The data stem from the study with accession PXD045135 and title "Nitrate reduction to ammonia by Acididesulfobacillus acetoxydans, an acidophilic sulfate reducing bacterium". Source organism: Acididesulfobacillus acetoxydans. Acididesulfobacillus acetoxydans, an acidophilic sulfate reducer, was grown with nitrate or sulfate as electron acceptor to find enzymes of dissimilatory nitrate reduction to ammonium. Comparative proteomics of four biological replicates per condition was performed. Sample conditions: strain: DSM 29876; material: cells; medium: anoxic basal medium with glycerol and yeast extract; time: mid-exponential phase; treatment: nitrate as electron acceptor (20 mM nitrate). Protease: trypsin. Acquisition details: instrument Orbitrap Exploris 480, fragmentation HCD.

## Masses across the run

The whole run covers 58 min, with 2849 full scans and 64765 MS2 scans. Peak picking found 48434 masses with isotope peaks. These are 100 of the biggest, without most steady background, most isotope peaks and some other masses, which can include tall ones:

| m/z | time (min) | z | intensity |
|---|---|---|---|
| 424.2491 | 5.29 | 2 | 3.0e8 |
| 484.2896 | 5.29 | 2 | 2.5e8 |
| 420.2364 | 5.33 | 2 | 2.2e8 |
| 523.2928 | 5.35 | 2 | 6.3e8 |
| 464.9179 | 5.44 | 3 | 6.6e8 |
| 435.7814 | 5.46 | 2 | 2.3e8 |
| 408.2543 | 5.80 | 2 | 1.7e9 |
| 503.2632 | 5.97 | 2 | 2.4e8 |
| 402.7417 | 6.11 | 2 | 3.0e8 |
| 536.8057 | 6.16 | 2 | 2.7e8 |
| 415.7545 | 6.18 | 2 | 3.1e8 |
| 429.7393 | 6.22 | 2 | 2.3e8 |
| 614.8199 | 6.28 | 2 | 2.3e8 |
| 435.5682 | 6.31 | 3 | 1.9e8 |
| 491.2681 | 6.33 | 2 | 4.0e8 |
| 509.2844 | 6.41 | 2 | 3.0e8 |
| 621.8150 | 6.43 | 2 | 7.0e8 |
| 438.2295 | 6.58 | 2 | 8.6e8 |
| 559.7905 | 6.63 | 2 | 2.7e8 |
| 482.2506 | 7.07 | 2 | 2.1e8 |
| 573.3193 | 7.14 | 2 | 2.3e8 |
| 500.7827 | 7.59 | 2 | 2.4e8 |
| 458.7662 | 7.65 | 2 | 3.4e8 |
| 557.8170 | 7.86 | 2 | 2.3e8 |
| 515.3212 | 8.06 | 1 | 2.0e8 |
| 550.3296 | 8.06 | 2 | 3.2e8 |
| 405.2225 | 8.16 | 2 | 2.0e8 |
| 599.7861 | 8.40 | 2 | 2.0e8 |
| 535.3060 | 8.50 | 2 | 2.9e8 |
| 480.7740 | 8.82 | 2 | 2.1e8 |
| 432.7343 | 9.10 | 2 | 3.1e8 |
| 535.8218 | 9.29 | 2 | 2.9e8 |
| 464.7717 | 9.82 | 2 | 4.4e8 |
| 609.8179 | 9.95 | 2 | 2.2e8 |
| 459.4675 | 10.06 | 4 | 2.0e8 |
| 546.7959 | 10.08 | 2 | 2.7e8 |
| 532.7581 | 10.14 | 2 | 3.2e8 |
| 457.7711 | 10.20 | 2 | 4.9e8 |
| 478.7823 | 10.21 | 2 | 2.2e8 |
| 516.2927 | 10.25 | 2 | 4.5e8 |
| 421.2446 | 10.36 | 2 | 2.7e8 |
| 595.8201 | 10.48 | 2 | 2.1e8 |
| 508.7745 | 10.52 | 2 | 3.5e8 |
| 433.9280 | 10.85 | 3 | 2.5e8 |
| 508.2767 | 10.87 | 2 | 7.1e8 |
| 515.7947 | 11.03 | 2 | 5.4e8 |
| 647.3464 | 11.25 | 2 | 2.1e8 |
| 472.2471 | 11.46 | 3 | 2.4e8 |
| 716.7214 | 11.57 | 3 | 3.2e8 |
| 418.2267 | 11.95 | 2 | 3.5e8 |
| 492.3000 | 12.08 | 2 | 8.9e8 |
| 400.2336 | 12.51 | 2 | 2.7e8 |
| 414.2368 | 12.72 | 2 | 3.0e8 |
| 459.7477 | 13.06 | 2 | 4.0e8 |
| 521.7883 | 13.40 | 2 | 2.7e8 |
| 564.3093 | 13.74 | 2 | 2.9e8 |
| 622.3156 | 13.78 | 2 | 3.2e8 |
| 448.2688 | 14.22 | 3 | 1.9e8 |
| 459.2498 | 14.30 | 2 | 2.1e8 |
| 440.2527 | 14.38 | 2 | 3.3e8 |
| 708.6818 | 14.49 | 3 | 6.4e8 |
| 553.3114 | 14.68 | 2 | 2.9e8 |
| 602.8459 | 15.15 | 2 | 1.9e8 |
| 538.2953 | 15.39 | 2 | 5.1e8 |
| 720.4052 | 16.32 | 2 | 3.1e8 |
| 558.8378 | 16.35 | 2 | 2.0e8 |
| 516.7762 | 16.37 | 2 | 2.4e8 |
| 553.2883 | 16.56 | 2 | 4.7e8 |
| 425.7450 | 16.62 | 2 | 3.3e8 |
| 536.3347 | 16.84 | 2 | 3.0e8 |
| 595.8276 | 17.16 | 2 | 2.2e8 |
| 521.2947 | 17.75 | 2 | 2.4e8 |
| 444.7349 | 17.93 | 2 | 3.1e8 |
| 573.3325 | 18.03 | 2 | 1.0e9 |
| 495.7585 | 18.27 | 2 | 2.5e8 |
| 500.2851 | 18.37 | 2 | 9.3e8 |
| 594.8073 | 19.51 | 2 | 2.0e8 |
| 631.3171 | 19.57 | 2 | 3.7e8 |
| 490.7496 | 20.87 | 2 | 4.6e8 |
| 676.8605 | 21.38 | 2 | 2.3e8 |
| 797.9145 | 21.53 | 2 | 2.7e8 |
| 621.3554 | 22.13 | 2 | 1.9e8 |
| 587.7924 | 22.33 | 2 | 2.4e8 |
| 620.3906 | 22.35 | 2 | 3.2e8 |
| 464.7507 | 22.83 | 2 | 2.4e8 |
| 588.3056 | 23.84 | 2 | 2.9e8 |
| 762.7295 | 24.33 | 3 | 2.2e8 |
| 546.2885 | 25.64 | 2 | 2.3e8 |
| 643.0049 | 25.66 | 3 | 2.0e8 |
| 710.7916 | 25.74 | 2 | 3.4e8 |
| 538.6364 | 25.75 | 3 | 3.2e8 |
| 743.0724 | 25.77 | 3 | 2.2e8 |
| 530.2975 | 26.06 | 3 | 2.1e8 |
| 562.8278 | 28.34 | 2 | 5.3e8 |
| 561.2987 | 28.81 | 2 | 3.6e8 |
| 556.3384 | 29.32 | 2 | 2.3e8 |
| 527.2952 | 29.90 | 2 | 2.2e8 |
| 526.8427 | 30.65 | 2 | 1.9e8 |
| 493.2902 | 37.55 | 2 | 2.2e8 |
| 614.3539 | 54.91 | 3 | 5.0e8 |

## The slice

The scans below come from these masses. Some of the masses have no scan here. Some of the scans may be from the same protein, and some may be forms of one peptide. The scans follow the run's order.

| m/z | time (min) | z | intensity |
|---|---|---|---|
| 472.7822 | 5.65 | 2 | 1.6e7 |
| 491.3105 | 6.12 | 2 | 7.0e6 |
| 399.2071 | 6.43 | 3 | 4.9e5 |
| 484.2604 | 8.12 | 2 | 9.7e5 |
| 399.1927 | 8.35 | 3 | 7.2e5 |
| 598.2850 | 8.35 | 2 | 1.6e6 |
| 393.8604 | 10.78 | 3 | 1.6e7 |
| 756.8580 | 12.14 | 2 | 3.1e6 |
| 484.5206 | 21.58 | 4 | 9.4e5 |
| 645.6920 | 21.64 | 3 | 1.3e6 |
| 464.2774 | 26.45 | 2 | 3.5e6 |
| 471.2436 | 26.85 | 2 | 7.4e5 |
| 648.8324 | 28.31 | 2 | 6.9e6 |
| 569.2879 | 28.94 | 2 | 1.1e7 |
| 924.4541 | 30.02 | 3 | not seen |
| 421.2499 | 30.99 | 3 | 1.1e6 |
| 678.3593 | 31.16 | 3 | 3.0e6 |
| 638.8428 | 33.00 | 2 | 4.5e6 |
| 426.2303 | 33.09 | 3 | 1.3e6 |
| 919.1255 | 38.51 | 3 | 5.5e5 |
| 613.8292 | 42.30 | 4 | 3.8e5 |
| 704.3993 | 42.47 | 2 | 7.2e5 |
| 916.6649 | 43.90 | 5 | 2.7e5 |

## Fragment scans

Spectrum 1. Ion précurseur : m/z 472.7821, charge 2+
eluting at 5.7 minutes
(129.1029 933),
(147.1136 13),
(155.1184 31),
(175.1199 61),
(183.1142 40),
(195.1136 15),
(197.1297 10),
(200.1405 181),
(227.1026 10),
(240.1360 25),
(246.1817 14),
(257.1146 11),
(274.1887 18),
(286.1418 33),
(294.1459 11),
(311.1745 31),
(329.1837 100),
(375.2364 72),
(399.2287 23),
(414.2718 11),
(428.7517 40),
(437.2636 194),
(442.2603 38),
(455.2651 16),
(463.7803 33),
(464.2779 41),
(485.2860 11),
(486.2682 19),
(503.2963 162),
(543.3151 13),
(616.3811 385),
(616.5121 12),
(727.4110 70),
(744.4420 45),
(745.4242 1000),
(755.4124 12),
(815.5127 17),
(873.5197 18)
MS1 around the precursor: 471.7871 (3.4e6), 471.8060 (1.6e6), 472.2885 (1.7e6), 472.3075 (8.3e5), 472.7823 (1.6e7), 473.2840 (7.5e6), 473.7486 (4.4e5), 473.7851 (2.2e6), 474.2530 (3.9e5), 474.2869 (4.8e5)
Sequences that fit:
#1 AKELQTVR: 99%
From: Cyclic pyranopterin phosphate synthase (DEACI_0403, A0A8S0XAG3)
Annotated peaks: 745.4242 y6, 616.3811 y5, 437.2636 y7++, 200.1405 b2, 503.2963 y4, 329.1837 b3, 375.2364 y3, 727.4110 y6-H2O, 175.1199 y1, 183.1142 b2-NH3, 428.7517 y7-NH3++, 463.7803 precursor-H2O++, 311.1745 b3-H2O, 486.2682 y4-NH3, 274.1887 y2, 873.5197 y7, 485.2860 y4-H2O

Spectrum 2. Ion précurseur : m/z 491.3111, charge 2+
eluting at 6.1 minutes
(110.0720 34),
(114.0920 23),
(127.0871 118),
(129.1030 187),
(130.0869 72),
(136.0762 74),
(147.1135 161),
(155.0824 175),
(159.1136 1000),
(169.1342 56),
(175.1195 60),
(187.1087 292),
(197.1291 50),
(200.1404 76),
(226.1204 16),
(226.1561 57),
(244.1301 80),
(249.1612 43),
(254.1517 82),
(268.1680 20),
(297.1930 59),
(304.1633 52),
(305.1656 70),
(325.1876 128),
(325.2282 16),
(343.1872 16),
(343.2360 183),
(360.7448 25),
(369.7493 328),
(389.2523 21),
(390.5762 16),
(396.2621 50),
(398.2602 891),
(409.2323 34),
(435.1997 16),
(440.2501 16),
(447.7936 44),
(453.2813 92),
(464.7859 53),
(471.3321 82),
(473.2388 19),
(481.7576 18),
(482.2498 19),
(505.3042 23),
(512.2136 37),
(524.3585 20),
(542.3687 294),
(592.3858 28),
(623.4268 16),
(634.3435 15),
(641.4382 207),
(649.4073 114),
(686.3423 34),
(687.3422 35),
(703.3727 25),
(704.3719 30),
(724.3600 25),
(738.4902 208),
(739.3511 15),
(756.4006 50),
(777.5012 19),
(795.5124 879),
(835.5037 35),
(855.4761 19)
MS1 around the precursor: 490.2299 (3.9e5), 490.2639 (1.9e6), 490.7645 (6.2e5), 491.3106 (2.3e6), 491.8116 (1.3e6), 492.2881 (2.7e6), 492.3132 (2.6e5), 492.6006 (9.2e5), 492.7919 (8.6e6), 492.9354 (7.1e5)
Sequences that fit:
#1 SVGPVAKPVK: 99%
From: Nitrate reductase (DEACI_1358, A0A8S0Y2E4)
Annotated peaks: 159.1136 a2, 398.2602 y8++, 795.5124 y8, 369.7493 y7++, 542.3687 y5, 187.1087 b2, 738.4902 y7, 641.4382 y6, 129.1030 y1-H2O, 343.2360 y3, 155.0824 int. GP, 147.1135 y1, 325.1876 int. GPVA, 127.0871 int. GP-CO, 471.3321 y4, 254.1517 int. VGP, 244.1301 b3, 200.1404 int. AK, 130.0869 y1-NH3, 297.1930 int. AKP, 226.1561 int. KP, 169.1342 int. PV-CO, 197.1291 int. PV, 396.2621 int. PVAK, 447.7936 y9++, 835.5037 b9, 592.3858 int. PVAKPV, 268.1680 int. PVA, 440.2501 b5, 226.1204 b3-H2O

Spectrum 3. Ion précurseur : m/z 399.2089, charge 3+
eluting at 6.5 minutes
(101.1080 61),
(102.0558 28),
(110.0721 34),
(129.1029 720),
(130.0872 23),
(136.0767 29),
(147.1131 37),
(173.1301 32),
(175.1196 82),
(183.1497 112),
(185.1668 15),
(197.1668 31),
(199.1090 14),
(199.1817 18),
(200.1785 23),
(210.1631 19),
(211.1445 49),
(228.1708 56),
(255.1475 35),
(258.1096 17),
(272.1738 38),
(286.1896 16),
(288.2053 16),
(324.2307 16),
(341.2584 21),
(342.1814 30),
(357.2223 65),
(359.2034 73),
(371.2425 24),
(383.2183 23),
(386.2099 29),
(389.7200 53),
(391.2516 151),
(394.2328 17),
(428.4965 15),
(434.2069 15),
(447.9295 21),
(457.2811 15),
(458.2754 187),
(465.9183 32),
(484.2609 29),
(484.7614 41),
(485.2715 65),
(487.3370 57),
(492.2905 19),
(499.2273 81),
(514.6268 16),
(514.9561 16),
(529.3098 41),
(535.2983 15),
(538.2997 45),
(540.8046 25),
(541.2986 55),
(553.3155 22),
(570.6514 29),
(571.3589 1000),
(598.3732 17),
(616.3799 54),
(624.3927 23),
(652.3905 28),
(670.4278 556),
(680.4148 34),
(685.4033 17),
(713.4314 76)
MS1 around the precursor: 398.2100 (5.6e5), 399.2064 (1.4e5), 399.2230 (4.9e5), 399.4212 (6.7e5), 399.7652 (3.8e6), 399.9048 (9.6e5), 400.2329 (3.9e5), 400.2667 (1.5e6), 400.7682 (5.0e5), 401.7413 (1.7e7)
Sequences that fit: none found

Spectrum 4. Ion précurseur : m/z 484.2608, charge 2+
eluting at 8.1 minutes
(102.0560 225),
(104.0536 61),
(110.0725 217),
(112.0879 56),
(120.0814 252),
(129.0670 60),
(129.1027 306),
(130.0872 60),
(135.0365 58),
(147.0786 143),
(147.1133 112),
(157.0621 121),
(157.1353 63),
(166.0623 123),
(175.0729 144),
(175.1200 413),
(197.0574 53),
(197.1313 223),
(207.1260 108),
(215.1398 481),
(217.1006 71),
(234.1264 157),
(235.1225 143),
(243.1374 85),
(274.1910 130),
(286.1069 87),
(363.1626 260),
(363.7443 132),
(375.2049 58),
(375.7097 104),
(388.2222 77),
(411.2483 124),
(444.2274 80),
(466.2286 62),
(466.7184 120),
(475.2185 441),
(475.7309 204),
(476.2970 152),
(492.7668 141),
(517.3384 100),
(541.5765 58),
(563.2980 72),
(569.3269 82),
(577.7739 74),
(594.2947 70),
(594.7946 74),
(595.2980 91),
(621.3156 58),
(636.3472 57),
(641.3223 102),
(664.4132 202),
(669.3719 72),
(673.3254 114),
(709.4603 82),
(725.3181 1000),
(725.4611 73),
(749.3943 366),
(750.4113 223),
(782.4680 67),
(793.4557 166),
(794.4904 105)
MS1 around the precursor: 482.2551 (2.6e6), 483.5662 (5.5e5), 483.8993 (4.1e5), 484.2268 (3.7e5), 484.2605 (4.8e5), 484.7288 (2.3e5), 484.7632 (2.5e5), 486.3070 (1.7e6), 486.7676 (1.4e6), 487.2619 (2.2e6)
Sequences that fit:
#1 SSEFLEKK: 95%
From: Nitrate reductase (DEACI_1358, A0A8S0Y2E4)
Annotated peaks: 129.1027 y1-H2O, 120.0814 immonium F, 102.0560 immonium E, 664.4132 y5, 793.4557 y6, 175.0729 b2, 147.0786 a2, 157.0621 b2-H2O, 147.1133 y1, 517.3384 y4, 286.1069 b3-H2O, 388.2222 y6-H2O++, 130.0872 y1-NH3

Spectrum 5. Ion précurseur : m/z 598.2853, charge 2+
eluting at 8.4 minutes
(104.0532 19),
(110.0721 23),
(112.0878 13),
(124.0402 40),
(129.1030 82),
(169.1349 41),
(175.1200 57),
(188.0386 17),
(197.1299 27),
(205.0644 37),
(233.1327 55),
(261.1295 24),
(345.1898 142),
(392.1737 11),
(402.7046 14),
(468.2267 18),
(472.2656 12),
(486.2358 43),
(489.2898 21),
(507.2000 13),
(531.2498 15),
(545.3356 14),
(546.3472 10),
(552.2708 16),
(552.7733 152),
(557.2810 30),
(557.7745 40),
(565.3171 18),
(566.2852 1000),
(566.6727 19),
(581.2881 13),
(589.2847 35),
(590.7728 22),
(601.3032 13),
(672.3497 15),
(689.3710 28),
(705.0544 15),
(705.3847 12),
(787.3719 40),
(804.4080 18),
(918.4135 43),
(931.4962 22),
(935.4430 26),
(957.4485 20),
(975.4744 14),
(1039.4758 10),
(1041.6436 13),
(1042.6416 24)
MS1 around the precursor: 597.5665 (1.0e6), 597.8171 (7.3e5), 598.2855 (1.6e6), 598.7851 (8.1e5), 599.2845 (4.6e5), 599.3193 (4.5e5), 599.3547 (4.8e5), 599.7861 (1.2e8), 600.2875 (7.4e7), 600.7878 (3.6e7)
Sequences that fit:
#1 M[+15.9949]LMDAETGRR: 99%
From: Cyclic pyranopterin phosphate synthase (DEACI_0403, A0A8S0XAG3)
Annotated peaks: 566.2852 precursor-CH4SO++, 345.1898 y6++, 175.1200 y1, 233.1327 a2, 918.4135 y8-NH3, 787.3719 y7-NH3, 589.2847 precursor-H2O++, 689.3710 y6, 197.1299 b2-CH4SO, 935.4430 y8, 261.1295 b2, 489.2898 y4, 957.4485 b9-CH4SO, 104.0532 immonium M, 468.2267 y8++, 804.4080 y7, 672.3497 y6-NH3, 402.7046 y7++, 601.3032 y5-NH3, 112.0878 immonium R-NH3, 507.2000 b4, 472.2656 y4-NH3, 392.1737 b3

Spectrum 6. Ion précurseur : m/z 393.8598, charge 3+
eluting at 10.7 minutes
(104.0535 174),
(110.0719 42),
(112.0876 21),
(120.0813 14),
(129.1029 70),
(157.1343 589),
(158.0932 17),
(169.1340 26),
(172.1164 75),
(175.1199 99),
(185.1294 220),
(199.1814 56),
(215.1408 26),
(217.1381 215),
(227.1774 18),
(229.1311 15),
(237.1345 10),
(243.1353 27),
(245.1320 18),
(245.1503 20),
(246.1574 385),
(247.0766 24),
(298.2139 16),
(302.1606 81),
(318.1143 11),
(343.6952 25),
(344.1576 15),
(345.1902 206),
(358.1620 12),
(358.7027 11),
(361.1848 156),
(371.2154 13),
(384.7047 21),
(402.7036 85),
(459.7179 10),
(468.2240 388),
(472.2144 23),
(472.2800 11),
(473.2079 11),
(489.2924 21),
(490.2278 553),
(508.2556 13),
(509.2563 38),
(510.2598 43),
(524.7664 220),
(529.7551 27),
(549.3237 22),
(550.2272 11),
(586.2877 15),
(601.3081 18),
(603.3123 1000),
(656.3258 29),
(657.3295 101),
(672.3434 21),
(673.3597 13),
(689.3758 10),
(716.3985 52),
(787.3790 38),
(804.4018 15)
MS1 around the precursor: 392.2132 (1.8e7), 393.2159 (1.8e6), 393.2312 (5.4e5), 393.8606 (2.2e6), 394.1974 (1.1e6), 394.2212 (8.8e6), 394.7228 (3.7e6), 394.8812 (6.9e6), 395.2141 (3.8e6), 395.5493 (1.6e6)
Against scan 5, this peptide measures about 16.00 Da lighter. Shared peaks include scan 5's y1, y4, y6, y6++, y7, y7++ and y8++. Shifted by that mass: that scan's b2 to 245.1320.
Sequences that fit:
#1 MLMDAETGRR: 99%
From: Cyclic pyranopterin phosphate synthase (DEACI_0403, A0A8S0XAG3)
Annotated peaks: 468.2240 y8++, 524.7664 y9++, 217.1381 a2, 345.1902 y6++, 104.0535 immonium M, 175.1199 y1, 402.7036 y7++, 787.3790 y7-NH3, 489.2924 y4, 672.3434 y6-NH3, 112.0876 immonium R-NH3, 245.1503 y4++, 245.1320 b2, 601.3081 y5-NH3, 158.0932 y1-NH3, 804.4018 y7, 371.2154 y3-NH3, 358.1620 b3-H2O, 318.1143 int. MDA, 689.3758 y6

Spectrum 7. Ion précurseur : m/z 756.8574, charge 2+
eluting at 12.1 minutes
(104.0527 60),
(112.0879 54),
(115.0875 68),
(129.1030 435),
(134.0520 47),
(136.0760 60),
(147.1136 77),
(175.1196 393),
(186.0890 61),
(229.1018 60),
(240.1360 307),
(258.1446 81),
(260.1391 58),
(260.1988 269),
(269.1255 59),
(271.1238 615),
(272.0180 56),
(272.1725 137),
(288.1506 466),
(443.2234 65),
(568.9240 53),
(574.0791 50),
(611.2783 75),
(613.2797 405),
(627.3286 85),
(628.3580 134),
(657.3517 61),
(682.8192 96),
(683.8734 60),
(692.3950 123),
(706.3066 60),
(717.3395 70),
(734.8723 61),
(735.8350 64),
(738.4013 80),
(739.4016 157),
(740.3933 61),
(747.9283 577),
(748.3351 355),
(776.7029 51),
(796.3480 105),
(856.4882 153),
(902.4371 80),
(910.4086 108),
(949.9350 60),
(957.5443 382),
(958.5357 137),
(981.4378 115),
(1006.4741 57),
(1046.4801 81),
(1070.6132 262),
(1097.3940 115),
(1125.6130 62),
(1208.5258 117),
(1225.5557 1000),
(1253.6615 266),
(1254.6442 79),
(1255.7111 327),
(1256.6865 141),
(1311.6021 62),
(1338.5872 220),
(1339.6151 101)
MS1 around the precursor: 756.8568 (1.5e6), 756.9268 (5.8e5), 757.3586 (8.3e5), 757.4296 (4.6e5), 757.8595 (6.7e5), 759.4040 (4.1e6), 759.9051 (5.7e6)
Sequences that fit:
#1 MRPFANGQGSYER: 99%
From: Cyclic pyranopterin phosphate synthase (DEACI_0403, A0A8S0XAG3)
Annotated peaks: 1225.5557 y11, 271.1238 b2-NH3, 288.1506 b2, 613.2797 y11++, 175.1196 y1, 748.3351 precursor-NH3++, 1338.5872 b12, 1208.5258 y11-NH3, 981.4378 y9, 910.4086 y8, 796.3480 y7, 682.8192 y12-NH3++, 1046.4801 b10, 902.4371 b8, 611.2783 y5, 717.3395 b6, 186.0890 int. AN, 104.0527 immonium M, 136.0760 immonium Y, 112.0879 immonium R-NH3
Further peaks fit a co-eluting peptide: EKGQLTVPREDLK, 2+, precursor 756.93. Ions: 147.1136 y1, 258.1446 b2, 260.1988 y2, 443.2234 b4, 657.3517 b6, 856.4882 y7, 1070.6132 y9

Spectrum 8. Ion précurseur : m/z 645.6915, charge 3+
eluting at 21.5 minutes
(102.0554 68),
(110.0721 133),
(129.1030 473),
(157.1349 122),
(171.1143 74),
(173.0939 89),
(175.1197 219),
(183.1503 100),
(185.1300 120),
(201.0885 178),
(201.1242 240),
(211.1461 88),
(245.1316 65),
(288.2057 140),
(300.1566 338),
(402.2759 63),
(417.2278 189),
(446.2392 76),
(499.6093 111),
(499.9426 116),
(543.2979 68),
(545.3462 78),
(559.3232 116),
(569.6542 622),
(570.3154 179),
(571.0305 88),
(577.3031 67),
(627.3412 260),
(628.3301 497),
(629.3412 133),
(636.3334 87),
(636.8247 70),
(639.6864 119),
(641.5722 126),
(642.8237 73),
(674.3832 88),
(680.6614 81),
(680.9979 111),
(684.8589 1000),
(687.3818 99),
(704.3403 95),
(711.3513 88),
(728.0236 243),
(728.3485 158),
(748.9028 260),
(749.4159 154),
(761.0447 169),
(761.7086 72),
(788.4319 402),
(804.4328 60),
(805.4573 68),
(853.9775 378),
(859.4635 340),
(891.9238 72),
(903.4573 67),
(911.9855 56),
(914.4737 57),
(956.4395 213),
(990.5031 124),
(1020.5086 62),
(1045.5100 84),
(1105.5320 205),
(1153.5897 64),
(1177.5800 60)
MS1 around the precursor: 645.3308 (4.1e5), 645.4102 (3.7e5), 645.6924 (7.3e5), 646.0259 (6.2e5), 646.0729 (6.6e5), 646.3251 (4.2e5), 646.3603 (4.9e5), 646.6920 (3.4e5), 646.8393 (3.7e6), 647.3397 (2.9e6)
Sequences that fit:
#1 EVPLKPGELGMRPDQLR: 99%
From: Glutamate decarboxylase (DEACI_2571, A0A8S0X5T0)
Annotated peaks: 684.8589 y12++, 569.6542 y15+++, 628.3301 y5, 853.9775 y15++, 300.1566 int. GEL, 748.9028 y13++, 201.1242 a2, 175.1197 y1, 417.2278 b8-NH3++, 288.2057 y2, 639.6864 precursor-H2O+++, 636.3334 y11++, 102.0554 a1, 543.2979 y9++, 805.4573 y14++

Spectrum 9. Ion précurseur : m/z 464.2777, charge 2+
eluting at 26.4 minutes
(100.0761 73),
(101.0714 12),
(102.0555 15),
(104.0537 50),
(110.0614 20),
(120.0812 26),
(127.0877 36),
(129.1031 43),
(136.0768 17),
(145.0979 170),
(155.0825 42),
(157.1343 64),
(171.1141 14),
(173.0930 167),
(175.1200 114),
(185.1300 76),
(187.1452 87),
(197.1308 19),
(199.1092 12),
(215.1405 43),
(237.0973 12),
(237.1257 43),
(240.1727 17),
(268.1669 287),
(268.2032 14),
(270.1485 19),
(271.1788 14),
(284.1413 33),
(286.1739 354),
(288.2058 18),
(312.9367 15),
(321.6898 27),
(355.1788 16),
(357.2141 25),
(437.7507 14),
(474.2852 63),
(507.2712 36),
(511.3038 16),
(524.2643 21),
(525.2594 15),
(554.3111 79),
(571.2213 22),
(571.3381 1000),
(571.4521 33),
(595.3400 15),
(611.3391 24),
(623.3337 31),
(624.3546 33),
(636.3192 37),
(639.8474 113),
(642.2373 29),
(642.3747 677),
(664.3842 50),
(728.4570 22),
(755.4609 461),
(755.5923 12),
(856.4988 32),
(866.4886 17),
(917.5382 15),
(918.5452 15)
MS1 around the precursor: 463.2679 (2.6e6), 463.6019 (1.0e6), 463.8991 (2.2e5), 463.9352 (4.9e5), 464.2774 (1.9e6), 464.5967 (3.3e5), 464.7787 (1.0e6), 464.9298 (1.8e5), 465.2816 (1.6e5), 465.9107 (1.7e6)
Sequences that fit:
#1 ATIAPWIR: 99%
From: Nitrate reductase (DEACI_1358, A0A8S0Y2E4)
Annotated peaks: 571.3381 y4, 642.3747 y5, 755.4609 y6, 286.1739 b3, 268.1669 b3-H2O, 145.0979 a2, 173.0930 b2, 175.1200 y1, 187.1452 int. TI-CO, 554.3111 y4-NH3, 185.1300 int. IA, 157.1343 int. IA-CO, 474.2852 y3, 215.1405 int. TI, 155.0825 b2-H2O, 284.1413 int. PW, 321.6898 y5++, 357.2141 b4, 197.1308 int. TI-H2O, 288.2058 y2, 355.1788 int. APW, 271.1788 y2-NH3

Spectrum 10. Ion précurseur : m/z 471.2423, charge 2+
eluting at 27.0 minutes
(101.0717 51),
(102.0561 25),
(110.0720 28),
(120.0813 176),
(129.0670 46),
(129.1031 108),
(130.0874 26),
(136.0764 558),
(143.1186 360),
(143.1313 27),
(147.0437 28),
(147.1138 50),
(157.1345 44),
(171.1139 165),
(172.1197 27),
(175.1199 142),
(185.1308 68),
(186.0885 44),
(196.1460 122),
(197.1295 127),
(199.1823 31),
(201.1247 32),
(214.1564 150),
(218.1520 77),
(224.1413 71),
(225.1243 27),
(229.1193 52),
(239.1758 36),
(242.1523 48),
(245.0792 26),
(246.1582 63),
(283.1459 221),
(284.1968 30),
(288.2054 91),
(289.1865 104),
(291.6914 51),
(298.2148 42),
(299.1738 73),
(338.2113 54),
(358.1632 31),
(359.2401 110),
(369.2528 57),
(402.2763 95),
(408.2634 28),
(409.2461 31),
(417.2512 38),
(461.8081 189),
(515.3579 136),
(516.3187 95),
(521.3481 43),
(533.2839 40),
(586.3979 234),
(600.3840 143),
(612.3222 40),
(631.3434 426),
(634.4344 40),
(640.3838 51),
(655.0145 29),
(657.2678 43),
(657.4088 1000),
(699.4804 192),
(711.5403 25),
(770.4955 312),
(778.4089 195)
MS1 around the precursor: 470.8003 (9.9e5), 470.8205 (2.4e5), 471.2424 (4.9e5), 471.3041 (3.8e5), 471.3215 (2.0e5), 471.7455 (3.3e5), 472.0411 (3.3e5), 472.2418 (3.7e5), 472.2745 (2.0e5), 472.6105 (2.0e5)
Sequences that fit:
#1 YFDVEIR: 99%
From: Glutamate decarboxylase (DEACI_2571, A0A8S0X5T0)
Annotated peaks: 136.0764 immonium Y, 631.3434 y5, 283.1459 a2, 778.4089 y6, 120.0813 immonium F, 175.1199 y1, 516.3187 y4, 288.2054 y2, 417.2512 y3, 102.0561 immonium E
Further peaks fit a co-eluting peptide: GLIGQIIAR, 2+, precursor 470.80. Ions: 171.1139 b2, 246.1582 y2, 284.1968 b3, 359.2401 y3, 600.3840 y5, 657.4088 y6, 770.4955 y7

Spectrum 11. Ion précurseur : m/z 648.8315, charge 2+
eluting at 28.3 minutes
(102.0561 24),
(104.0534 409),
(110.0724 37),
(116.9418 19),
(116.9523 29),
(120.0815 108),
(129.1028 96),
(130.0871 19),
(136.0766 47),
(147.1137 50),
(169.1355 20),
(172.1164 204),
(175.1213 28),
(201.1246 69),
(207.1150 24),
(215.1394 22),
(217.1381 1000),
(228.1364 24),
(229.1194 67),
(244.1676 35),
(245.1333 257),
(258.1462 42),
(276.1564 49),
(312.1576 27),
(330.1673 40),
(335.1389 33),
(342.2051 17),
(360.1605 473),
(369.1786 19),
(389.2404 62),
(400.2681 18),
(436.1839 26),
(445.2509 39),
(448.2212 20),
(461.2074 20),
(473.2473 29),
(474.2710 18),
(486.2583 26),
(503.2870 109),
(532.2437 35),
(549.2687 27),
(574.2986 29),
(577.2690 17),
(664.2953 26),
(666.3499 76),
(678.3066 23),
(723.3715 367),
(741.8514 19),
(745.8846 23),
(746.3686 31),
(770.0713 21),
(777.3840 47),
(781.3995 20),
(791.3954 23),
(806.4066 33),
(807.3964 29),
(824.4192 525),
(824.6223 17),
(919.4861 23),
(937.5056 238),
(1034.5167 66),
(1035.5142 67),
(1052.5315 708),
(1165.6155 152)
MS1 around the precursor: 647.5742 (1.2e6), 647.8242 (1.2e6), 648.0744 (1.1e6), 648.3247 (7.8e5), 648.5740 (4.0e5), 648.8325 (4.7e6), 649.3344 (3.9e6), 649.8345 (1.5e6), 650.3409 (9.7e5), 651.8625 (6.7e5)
Sequences that fit:
#1 MLDLTGYNLEK: 99%
From: Cyclic pyranopterin phosphate synthase (DEACI_0403, A0A8S0XAG3)
Annotated peaks: 217.1381 a2, 1052.5315 y9, 824.4192 y7, 360.1605 b3, 104.0534 immonium M, 723.3715 y6, 245.1333 b2, 937.5056 y8, 1165.6155 y10, 503.2870 y4, 129.1028 y1-H2O, 666.3499 y5, 201.1246 int. LD-CO, 1035.5142 y9-NH3, 229.1194 int. LD, 1034.5167 y9-H2O, 389.2404 y3, 147.1137 y1, 276.1564 y2, 136.0766 immonium Y, 258.1462 y2-H2O, 330.1673 int. DLT, 445.2509 a4, 335.1389 int. GYN, 806.4066 y7-H2O, 574.2986 b5, 473.2473 b4, 807.3964 y7-NH3, 312.1576 int. DLT-H2O, 486.2583 y4-NH3, 436.1839 int. TGYN, 102.0561 immonium E, 228.1364 int. NL, 919.4861 y8-H2O, 215.1394 int. LT, 448.2212 int. GYNL, 130.0871 y1-NH3, 342.2051 int. LDL

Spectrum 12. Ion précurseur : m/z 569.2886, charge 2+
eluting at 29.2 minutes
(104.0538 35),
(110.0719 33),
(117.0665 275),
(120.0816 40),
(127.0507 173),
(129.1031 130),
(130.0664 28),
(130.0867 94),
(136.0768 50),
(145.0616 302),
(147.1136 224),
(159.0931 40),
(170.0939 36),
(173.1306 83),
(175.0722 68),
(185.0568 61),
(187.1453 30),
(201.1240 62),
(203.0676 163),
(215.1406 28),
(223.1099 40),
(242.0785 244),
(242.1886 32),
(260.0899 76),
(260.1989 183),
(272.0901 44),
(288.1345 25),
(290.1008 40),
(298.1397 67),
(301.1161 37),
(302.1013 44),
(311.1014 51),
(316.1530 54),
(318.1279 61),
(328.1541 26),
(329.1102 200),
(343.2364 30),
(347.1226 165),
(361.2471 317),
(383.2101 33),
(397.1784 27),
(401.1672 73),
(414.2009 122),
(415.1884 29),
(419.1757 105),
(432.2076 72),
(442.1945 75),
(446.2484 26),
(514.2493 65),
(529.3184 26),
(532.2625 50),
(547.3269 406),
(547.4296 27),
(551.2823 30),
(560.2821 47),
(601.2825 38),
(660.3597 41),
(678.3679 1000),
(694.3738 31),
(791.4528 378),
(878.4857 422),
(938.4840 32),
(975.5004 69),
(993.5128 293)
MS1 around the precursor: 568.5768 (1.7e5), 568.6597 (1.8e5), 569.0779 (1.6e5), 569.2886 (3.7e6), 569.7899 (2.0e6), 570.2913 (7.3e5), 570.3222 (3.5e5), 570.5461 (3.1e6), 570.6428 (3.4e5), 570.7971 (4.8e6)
Sequences that fit:
#1 GSDSIMWTLK: 99%
From: Adenylyl-sulfate reductase (DEACI_0464, A0A8S0Y1R2)
Annotated peaks: 678.3679 y5, 878.4857 y7, 547.3269 y4, 791.4528 y6, 361.2471 y3, 145.0616 b2, 993.5128 y8, 117.0665 a2, 242.0785 b3-H2O, 147.1136 y1, 329.1102 b4-H2O, 260.1989 y2, 127.0507 b2-H2O, 347.1226 b4, 203.0676 int. SD, 129.1031 y1-H2O, 419.1757 int. MWT, 130.0867 y1-NH3, 173.1306 int. SI-CO, 260.0899 b3, 442.1945 b5-H2O, 401.1672 int. MWT-H2O, 975.5004 y8-H2O, 175.0722 int. SD-CO, 298.1397 int. DSI-H2O, 201.1240 int. SI, 185.0568 int. SD-H2O, 318.1279 int. MW, 316.1530 int. DSI, 532.2625 y9-NH3++, 560.2821 precursor-H2O++, 272.0901 int. SDS-H2O, 660.3597 y5-H2O, 290.1008 int. SDS, 159.0931 immonium W, 104.0538 immonium M, 242.1886 y2-H2O, 187.1453 int. TL-CO, 343.2364 y3-H2O, 215.1406 int. TL, 529.3184 y4-H2O, 288.1345 int. WT

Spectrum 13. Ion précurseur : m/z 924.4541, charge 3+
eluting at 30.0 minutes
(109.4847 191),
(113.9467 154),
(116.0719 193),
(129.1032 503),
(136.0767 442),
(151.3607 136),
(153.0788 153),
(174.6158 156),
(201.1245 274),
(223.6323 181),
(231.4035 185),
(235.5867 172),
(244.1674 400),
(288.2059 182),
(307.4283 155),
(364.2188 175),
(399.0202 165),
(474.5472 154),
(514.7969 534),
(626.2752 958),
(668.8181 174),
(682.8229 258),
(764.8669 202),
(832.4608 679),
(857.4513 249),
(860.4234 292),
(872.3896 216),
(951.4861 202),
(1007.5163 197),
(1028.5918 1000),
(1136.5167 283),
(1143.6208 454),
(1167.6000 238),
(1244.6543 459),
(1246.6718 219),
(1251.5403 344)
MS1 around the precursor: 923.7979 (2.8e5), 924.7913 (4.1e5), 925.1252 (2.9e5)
Sequences that fit:
#1 TKKDEEEFEDIYTDPVSLM[+15.9949]QLPK: 90%
From: Glutamate decarboxylase (DEACI_2571, A0A8S0X5T0)
Annotated peaks: 1028.5918 y9, 626.2752 b10++, 832.4608 y7, 514.7969 y9++, 129.1032 y1-H2O, 1244.6543 y11, 1143.6208 y10, 136.0767 immonium Y, 244.1674 y2, 1251.5403 b10, 1136.5167 b9, 201.1245 int. SL, 682.8229 b11++, 872.3896 b14++

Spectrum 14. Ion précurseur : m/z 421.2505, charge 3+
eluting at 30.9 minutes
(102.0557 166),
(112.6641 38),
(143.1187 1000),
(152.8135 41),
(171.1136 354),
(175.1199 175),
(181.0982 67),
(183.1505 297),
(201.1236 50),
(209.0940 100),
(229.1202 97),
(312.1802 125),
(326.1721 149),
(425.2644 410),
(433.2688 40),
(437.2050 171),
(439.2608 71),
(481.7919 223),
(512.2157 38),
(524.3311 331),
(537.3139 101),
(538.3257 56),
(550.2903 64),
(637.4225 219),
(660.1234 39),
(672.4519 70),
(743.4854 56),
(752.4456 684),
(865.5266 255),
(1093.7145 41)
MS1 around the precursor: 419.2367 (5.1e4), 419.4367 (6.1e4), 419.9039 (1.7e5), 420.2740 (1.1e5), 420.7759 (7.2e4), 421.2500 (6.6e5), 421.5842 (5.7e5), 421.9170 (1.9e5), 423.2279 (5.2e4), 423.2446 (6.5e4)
Sequences that fit:
#1 GLEPIDLVLHR: 99%
From: Adenine deaminase (ade, A0A8S0WR00)
Annotated peaks: 143.1187 a2, 752.4456 y6, 425.2644 y3, 171.1136 b2, 524.3311 y4, 865.5266 y7, 481.7919 y8++, 637.4225 y5, 175.1199 y1, 102.0557 immonium E, 326.1721 int. PID, 312.1802 y2, 537.3139 y9-H2O++, 229.1202 int. ID, 439.2608 int. PIDL, 538.3257 int. PIDLV, 201.1236 int. ID-CO, 433.2688 y7++

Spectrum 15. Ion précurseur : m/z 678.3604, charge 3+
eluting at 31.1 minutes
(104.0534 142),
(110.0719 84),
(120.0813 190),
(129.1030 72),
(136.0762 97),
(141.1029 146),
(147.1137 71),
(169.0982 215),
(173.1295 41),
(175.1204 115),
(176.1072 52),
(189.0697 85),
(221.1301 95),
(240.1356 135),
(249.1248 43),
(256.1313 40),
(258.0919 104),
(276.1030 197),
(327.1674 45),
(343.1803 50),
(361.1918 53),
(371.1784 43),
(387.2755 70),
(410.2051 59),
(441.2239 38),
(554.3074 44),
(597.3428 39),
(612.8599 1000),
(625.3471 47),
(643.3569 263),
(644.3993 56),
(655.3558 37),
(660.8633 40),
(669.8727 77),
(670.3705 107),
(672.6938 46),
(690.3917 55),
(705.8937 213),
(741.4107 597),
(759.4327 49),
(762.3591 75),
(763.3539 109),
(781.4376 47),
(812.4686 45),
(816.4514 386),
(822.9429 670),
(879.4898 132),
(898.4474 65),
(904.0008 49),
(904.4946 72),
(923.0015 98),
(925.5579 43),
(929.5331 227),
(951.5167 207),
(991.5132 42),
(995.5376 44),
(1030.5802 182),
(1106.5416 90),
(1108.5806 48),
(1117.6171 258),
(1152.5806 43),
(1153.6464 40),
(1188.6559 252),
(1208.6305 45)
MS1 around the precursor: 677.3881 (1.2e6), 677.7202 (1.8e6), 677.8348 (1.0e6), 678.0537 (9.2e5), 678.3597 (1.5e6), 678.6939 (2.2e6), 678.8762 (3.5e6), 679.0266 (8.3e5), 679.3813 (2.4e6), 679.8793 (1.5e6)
Sequences that fit:
#1 MGSLYAADPLELNRDLVR: 99%
From: Cyclic pyranopterin phosphate synthase (DEACI_0403, A0A8S0XAG3)
Annotated peaks: 612.8599 y10++, 822.9429 y14++, 741.4107 y13++, 705.8937 y12++, 951.5167 y17++, 276.1030 b3, 104.0534 immonium M, 879.4898 y15++, 175.1204 y1, 670.3705 y11++, 258.0919 b3-H2O, 923.0015 y16++, 136.0762 immonium Y, 189.0697 b2, 387.2755 y3, 371.1784 b4-H2O
Further peaks fit a co-eluting peptide: APASTIGDLAEALK, 2+, precursor 678.88. Ions: 147.1137 y1, 169.0982 b2, 240.1356 b3, 327.1674 b4, 644.3993 y6, 759.4327 y7, 816.4514 y8, 929.5331 y9, 1030.5802 y10, 1117.6171 y11, 1188.6559 y12

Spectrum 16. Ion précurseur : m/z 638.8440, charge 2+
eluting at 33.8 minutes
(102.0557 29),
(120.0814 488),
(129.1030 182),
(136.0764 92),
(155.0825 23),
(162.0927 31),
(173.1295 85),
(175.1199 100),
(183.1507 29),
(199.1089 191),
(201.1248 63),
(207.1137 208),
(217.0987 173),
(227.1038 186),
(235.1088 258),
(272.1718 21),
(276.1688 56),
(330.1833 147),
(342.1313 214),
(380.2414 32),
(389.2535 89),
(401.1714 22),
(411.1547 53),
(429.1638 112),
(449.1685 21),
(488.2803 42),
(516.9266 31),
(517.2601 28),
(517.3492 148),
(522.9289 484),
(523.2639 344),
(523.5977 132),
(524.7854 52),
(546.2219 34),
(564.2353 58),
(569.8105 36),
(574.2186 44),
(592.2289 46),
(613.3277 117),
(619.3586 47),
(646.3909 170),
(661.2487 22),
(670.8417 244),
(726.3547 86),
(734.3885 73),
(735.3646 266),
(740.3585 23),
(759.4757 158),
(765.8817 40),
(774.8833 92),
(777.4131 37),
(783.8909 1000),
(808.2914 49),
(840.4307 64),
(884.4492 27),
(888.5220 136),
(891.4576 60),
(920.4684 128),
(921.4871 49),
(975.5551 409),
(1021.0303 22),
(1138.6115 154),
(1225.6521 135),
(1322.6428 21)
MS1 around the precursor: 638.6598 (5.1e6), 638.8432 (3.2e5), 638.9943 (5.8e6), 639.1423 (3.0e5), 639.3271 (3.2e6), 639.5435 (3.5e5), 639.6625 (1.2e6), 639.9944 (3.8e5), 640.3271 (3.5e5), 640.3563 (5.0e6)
Sequences that fit:
#1 DLKWDFSIPR: 90%
From: Glutamate decarboxylase (DEACI_2571, A0A8S0X5T0)
Annotated peaks: 120.0814 immonium F, 920.4684 y7, 175.1199 y1, 734.3885 y6, 201.1248 a2, 524.7854 y8++, 619.3586 y5, 272.1718 y2

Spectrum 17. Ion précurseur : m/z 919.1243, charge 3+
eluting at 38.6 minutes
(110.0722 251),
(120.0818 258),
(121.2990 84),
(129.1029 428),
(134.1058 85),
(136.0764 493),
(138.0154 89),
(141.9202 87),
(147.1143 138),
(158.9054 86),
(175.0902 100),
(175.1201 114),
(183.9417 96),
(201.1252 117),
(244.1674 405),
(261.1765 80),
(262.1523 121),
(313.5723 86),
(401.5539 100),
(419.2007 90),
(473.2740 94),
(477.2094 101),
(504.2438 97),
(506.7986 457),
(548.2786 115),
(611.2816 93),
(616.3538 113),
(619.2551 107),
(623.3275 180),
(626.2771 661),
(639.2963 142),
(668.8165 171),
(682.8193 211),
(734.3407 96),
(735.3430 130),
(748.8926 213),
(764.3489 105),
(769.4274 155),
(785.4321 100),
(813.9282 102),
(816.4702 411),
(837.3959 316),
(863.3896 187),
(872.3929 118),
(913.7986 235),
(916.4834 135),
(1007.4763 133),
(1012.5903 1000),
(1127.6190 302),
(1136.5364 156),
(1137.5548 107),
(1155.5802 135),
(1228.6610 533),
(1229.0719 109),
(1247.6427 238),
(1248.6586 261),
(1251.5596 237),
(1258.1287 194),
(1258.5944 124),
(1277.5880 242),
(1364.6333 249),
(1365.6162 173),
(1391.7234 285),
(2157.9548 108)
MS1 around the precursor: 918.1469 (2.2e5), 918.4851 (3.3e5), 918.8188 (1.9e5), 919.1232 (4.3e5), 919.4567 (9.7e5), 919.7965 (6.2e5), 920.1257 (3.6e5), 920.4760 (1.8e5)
Against scan 13, this peptide measures about 15.99 Da lighter. Shared peaks include scan 13's b9, b10, b10++, b11++, b14++ and y2. Moved by the same mass, divided by the ion's charge: that scan's y7 to 816.4702, y9 to 1012.5903, y9++ to 506.7986, y10 to 1127.6190, y11 to 1228.6610.
Sequences that fit:
#1 TKKDEEEFEDIYTDPVSLMQLPK: 99%
From: Glutamate decarboxylase (DEACI_2571, A0A8S0X5T0)
Annotated peaks: 1012.5903 y9, 626.2771 b10++, 1228.6610 y11, 136.0764 immonium Y, 506.7986 y9++, 129.1029 y1-H2O, 816.4702 y7, 244.1674 y2, 1127.6190 y10, 1391.7234 y12, 120.0818 immonium F, 1364.6333 b11, 1251.5596 b10, 682.8193 b11++, 863.3896 b14-H2O++, 1136.5364 b9, 147.1143 y1, 1007.4763 b8, 872.3929 b14++, 201.1252 int. SL, 616.3538 y5, 764.3489 b12++, 504.2438 b8++, 473.2740 b4

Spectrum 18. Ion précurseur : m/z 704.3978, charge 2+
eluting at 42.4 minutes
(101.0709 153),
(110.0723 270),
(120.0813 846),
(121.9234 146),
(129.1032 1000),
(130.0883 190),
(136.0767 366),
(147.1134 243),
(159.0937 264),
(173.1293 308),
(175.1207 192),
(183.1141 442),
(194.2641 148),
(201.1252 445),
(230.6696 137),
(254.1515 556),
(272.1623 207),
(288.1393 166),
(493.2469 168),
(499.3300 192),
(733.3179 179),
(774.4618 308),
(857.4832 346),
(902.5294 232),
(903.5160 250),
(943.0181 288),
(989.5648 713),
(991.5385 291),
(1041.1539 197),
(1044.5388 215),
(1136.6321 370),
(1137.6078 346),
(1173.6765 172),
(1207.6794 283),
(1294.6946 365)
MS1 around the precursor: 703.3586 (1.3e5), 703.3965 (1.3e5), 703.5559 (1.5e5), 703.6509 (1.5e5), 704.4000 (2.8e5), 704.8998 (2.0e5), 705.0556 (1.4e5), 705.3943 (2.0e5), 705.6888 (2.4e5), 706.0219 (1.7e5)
Sequences that fit:
#1 ISAFSDLETLLAK: 99%
From: Fimbrial assembly protein (PilN) (DEACI_1514, A0A8S0WYM9)
Annotated peaks: 129.1032 y1-H2O, 120.0813 immonium F, 989.5648 y9, 254.1515 b3-H2O, 201.1252 b2, 183.1141 b2-H2O, 1136.6321 y10, 1294.6946 y12, 173.1293 a2, 1207.6794 y11, 147.1134 y1, 902.5294 y8, 272.1623 b3, 130.0883 y1-NH3

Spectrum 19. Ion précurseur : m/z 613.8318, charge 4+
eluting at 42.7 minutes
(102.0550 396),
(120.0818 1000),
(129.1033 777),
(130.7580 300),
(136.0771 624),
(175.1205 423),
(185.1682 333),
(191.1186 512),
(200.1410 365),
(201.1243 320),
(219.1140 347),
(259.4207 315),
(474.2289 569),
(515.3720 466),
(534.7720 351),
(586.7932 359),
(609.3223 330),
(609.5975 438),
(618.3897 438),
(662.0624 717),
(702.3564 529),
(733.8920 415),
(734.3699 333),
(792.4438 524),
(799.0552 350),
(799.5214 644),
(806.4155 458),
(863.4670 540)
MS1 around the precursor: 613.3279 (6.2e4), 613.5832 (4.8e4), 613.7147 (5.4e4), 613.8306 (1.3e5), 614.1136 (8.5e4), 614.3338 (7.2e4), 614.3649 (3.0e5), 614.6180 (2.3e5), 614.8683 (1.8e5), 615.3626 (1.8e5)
Sequences that fit: no peptide assigned

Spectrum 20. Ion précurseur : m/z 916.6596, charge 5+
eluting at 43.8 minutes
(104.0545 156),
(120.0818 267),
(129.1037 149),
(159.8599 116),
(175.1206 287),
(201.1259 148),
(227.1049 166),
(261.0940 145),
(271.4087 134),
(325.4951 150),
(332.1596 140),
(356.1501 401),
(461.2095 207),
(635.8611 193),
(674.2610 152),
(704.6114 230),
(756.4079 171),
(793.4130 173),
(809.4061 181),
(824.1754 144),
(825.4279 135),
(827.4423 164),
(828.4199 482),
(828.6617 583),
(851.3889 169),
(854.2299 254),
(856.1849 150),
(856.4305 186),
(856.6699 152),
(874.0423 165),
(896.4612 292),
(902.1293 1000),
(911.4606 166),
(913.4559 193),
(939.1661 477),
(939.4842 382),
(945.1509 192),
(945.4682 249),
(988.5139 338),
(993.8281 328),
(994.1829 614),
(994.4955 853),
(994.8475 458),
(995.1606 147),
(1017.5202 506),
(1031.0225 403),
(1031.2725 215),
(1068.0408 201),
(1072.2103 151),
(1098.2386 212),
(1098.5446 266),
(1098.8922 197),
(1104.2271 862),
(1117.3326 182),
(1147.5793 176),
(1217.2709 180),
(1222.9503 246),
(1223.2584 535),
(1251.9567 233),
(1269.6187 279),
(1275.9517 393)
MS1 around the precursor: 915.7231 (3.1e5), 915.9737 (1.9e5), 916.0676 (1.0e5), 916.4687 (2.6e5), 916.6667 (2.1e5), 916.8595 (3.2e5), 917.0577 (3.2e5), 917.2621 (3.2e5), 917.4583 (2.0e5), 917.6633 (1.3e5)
Sequences that fit:
#1 ISMEPVVASPEEPYAFQPDDLETIRESYDRLGEEIIERR: 90%
From: Cyclic pyranopterin phosphate synthase (DEACI_0403, A0A8S0XAG3)
Annotated peaks: 902.1293 y22+++, 1104.2271 y27+++, 1017.5202 y25+++, 356.1501 int. PEE, 993.8281 y24+++, 896.4612 b9-H2O, 175.1206 y1, 1269.6187 b12, 120.0818 immonium F, 461.2095 b4, 635.8611 y10++, 756.4079 b7, 827.4423 b8, 104.0545 immonium M, 201.1259 b2, 332.1596 b3

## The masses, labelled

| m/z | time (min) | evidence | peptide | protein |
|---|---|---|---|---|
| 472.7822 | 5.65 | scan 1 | AKELQTVR | Cyclic pyranopterin phosphate synthase (A0A8S0XAG3) |
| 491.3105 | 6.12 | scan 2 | SVGPVAKPVK | Nitrate reductase (A0A8S0Y2E4) |
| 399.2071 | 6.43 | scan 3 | no label | - |
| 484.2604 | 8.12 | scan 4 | SSEFLEKK | Nitrate reductase (A0A8S0Y2E4) |
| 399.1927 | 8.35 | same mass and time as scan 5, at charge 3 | M[+15.9949]LMDAETGRR | Cyclic pyranopterin phosphate synthase (A0A8S0XAG3) |
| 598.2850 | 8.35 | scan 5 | M[+15.9949]LMDAETGRR | Cyclic pyranopterin phosphate synthase (A0A8S0XAG3) |
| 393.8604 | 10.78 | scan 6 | MLMDAETGRR | Cyclic pyranopterin phosphate synthase (A0A8S0XAG3) |
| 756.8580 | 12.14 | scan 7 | MRPFANGQGSYER | Cyclic pyranopterin phosphate synthase (A0A8S0XAG3) |
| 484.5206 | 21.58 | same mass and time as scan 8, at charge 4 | EVPLKPGELGMRPDQLR | Glutamate decarboxylase (A0A8S0X5T0) |
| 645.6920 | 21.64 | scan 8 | EVPLKPGELGMRPDQLR | Glutamate decarboxylase (A0A8S0X5T0) |
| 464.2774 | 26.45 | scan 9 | ATIAPWIR | Nitrate reductase (A0A8S0Y2E4) |
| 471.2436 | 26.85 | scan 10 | YFDVEIR | Glutamate decarboxylase (A0A8S0X5T0) |
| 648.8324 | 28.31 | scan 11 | MLDLTGYNLEK | Cyclic pyranopterin phosphate synthase (A0A8S0XAG3) |
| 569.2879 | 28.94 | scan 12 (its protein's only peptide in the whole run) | GSDSIMWTLK | Adenylyl-sulfate reductase (A0A8S0Y1R2) (rests on one peptide) |
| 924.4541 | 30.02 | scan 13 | TKKDEEEFEDIYTDPVSLM[+15.9949]QLPK | Glutamate decarboxylase (A0A8S0X5T0) |
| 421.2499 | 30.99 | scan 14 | GLEPIDLVLHR | ade |
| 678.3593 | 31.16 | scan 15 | MGSLYAADPLELNRDLVR | Cyclic pyranopterin phosphate synthase (A0A8S0XAG3) |
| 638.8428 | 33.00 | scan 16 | DLKWDFSIPR | Glutamate decarboxylase (A0A8S0X5T0) |
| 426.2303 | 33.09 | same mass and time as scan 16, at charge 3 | DLKWDFSIPR | Glutamate decarboxylase (A0A8S0X5T0) |
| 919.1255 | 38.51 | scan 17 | TKKDEEEFEDIYTDPVSLMQLPK | Glutamate decarboxylase (A0A8S0X5T0) |
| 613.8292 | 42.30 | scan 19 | no label | - |
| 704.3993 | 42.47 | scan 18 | ISAFSDLETLLAK | Fimbrial assembly protein (PilN) (A0A8S0WYM9) |
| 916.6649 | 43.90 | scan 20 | ISMEPVVASPEEPYAFQPDDLETIRESYDRLGEEIIERR | Cyclic pyranopterin phosphate synthase (A0A8S0XAG3) |

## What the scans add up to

- Scans 1, 5, 6, 7, 11, 15 and 20: 6 peptides of Cyclic pyranopterin phosphate synthase (DEACI_0403, A0A8S0XAG3). These scans cover residues 1-11, 135-144, 233-245, 297-335, 392-409 and 469-476 of its 476 residues.
- Scans 2, 4 and 9: 3 peptides of Nitrate reductase (DEACI_1358, A0A8S0Y2E4). These scans cover residues 36-43, 157-164 and 223-232 of its 242 residues.
- Scans 8, 10, 13, 16 and 17: 4 peptides of Glutamate decarboxylase (DEACI_2571, A0A8S0X5T0). These scans cover residues 8-30, 171-194 and 256-265 of its 461 residues.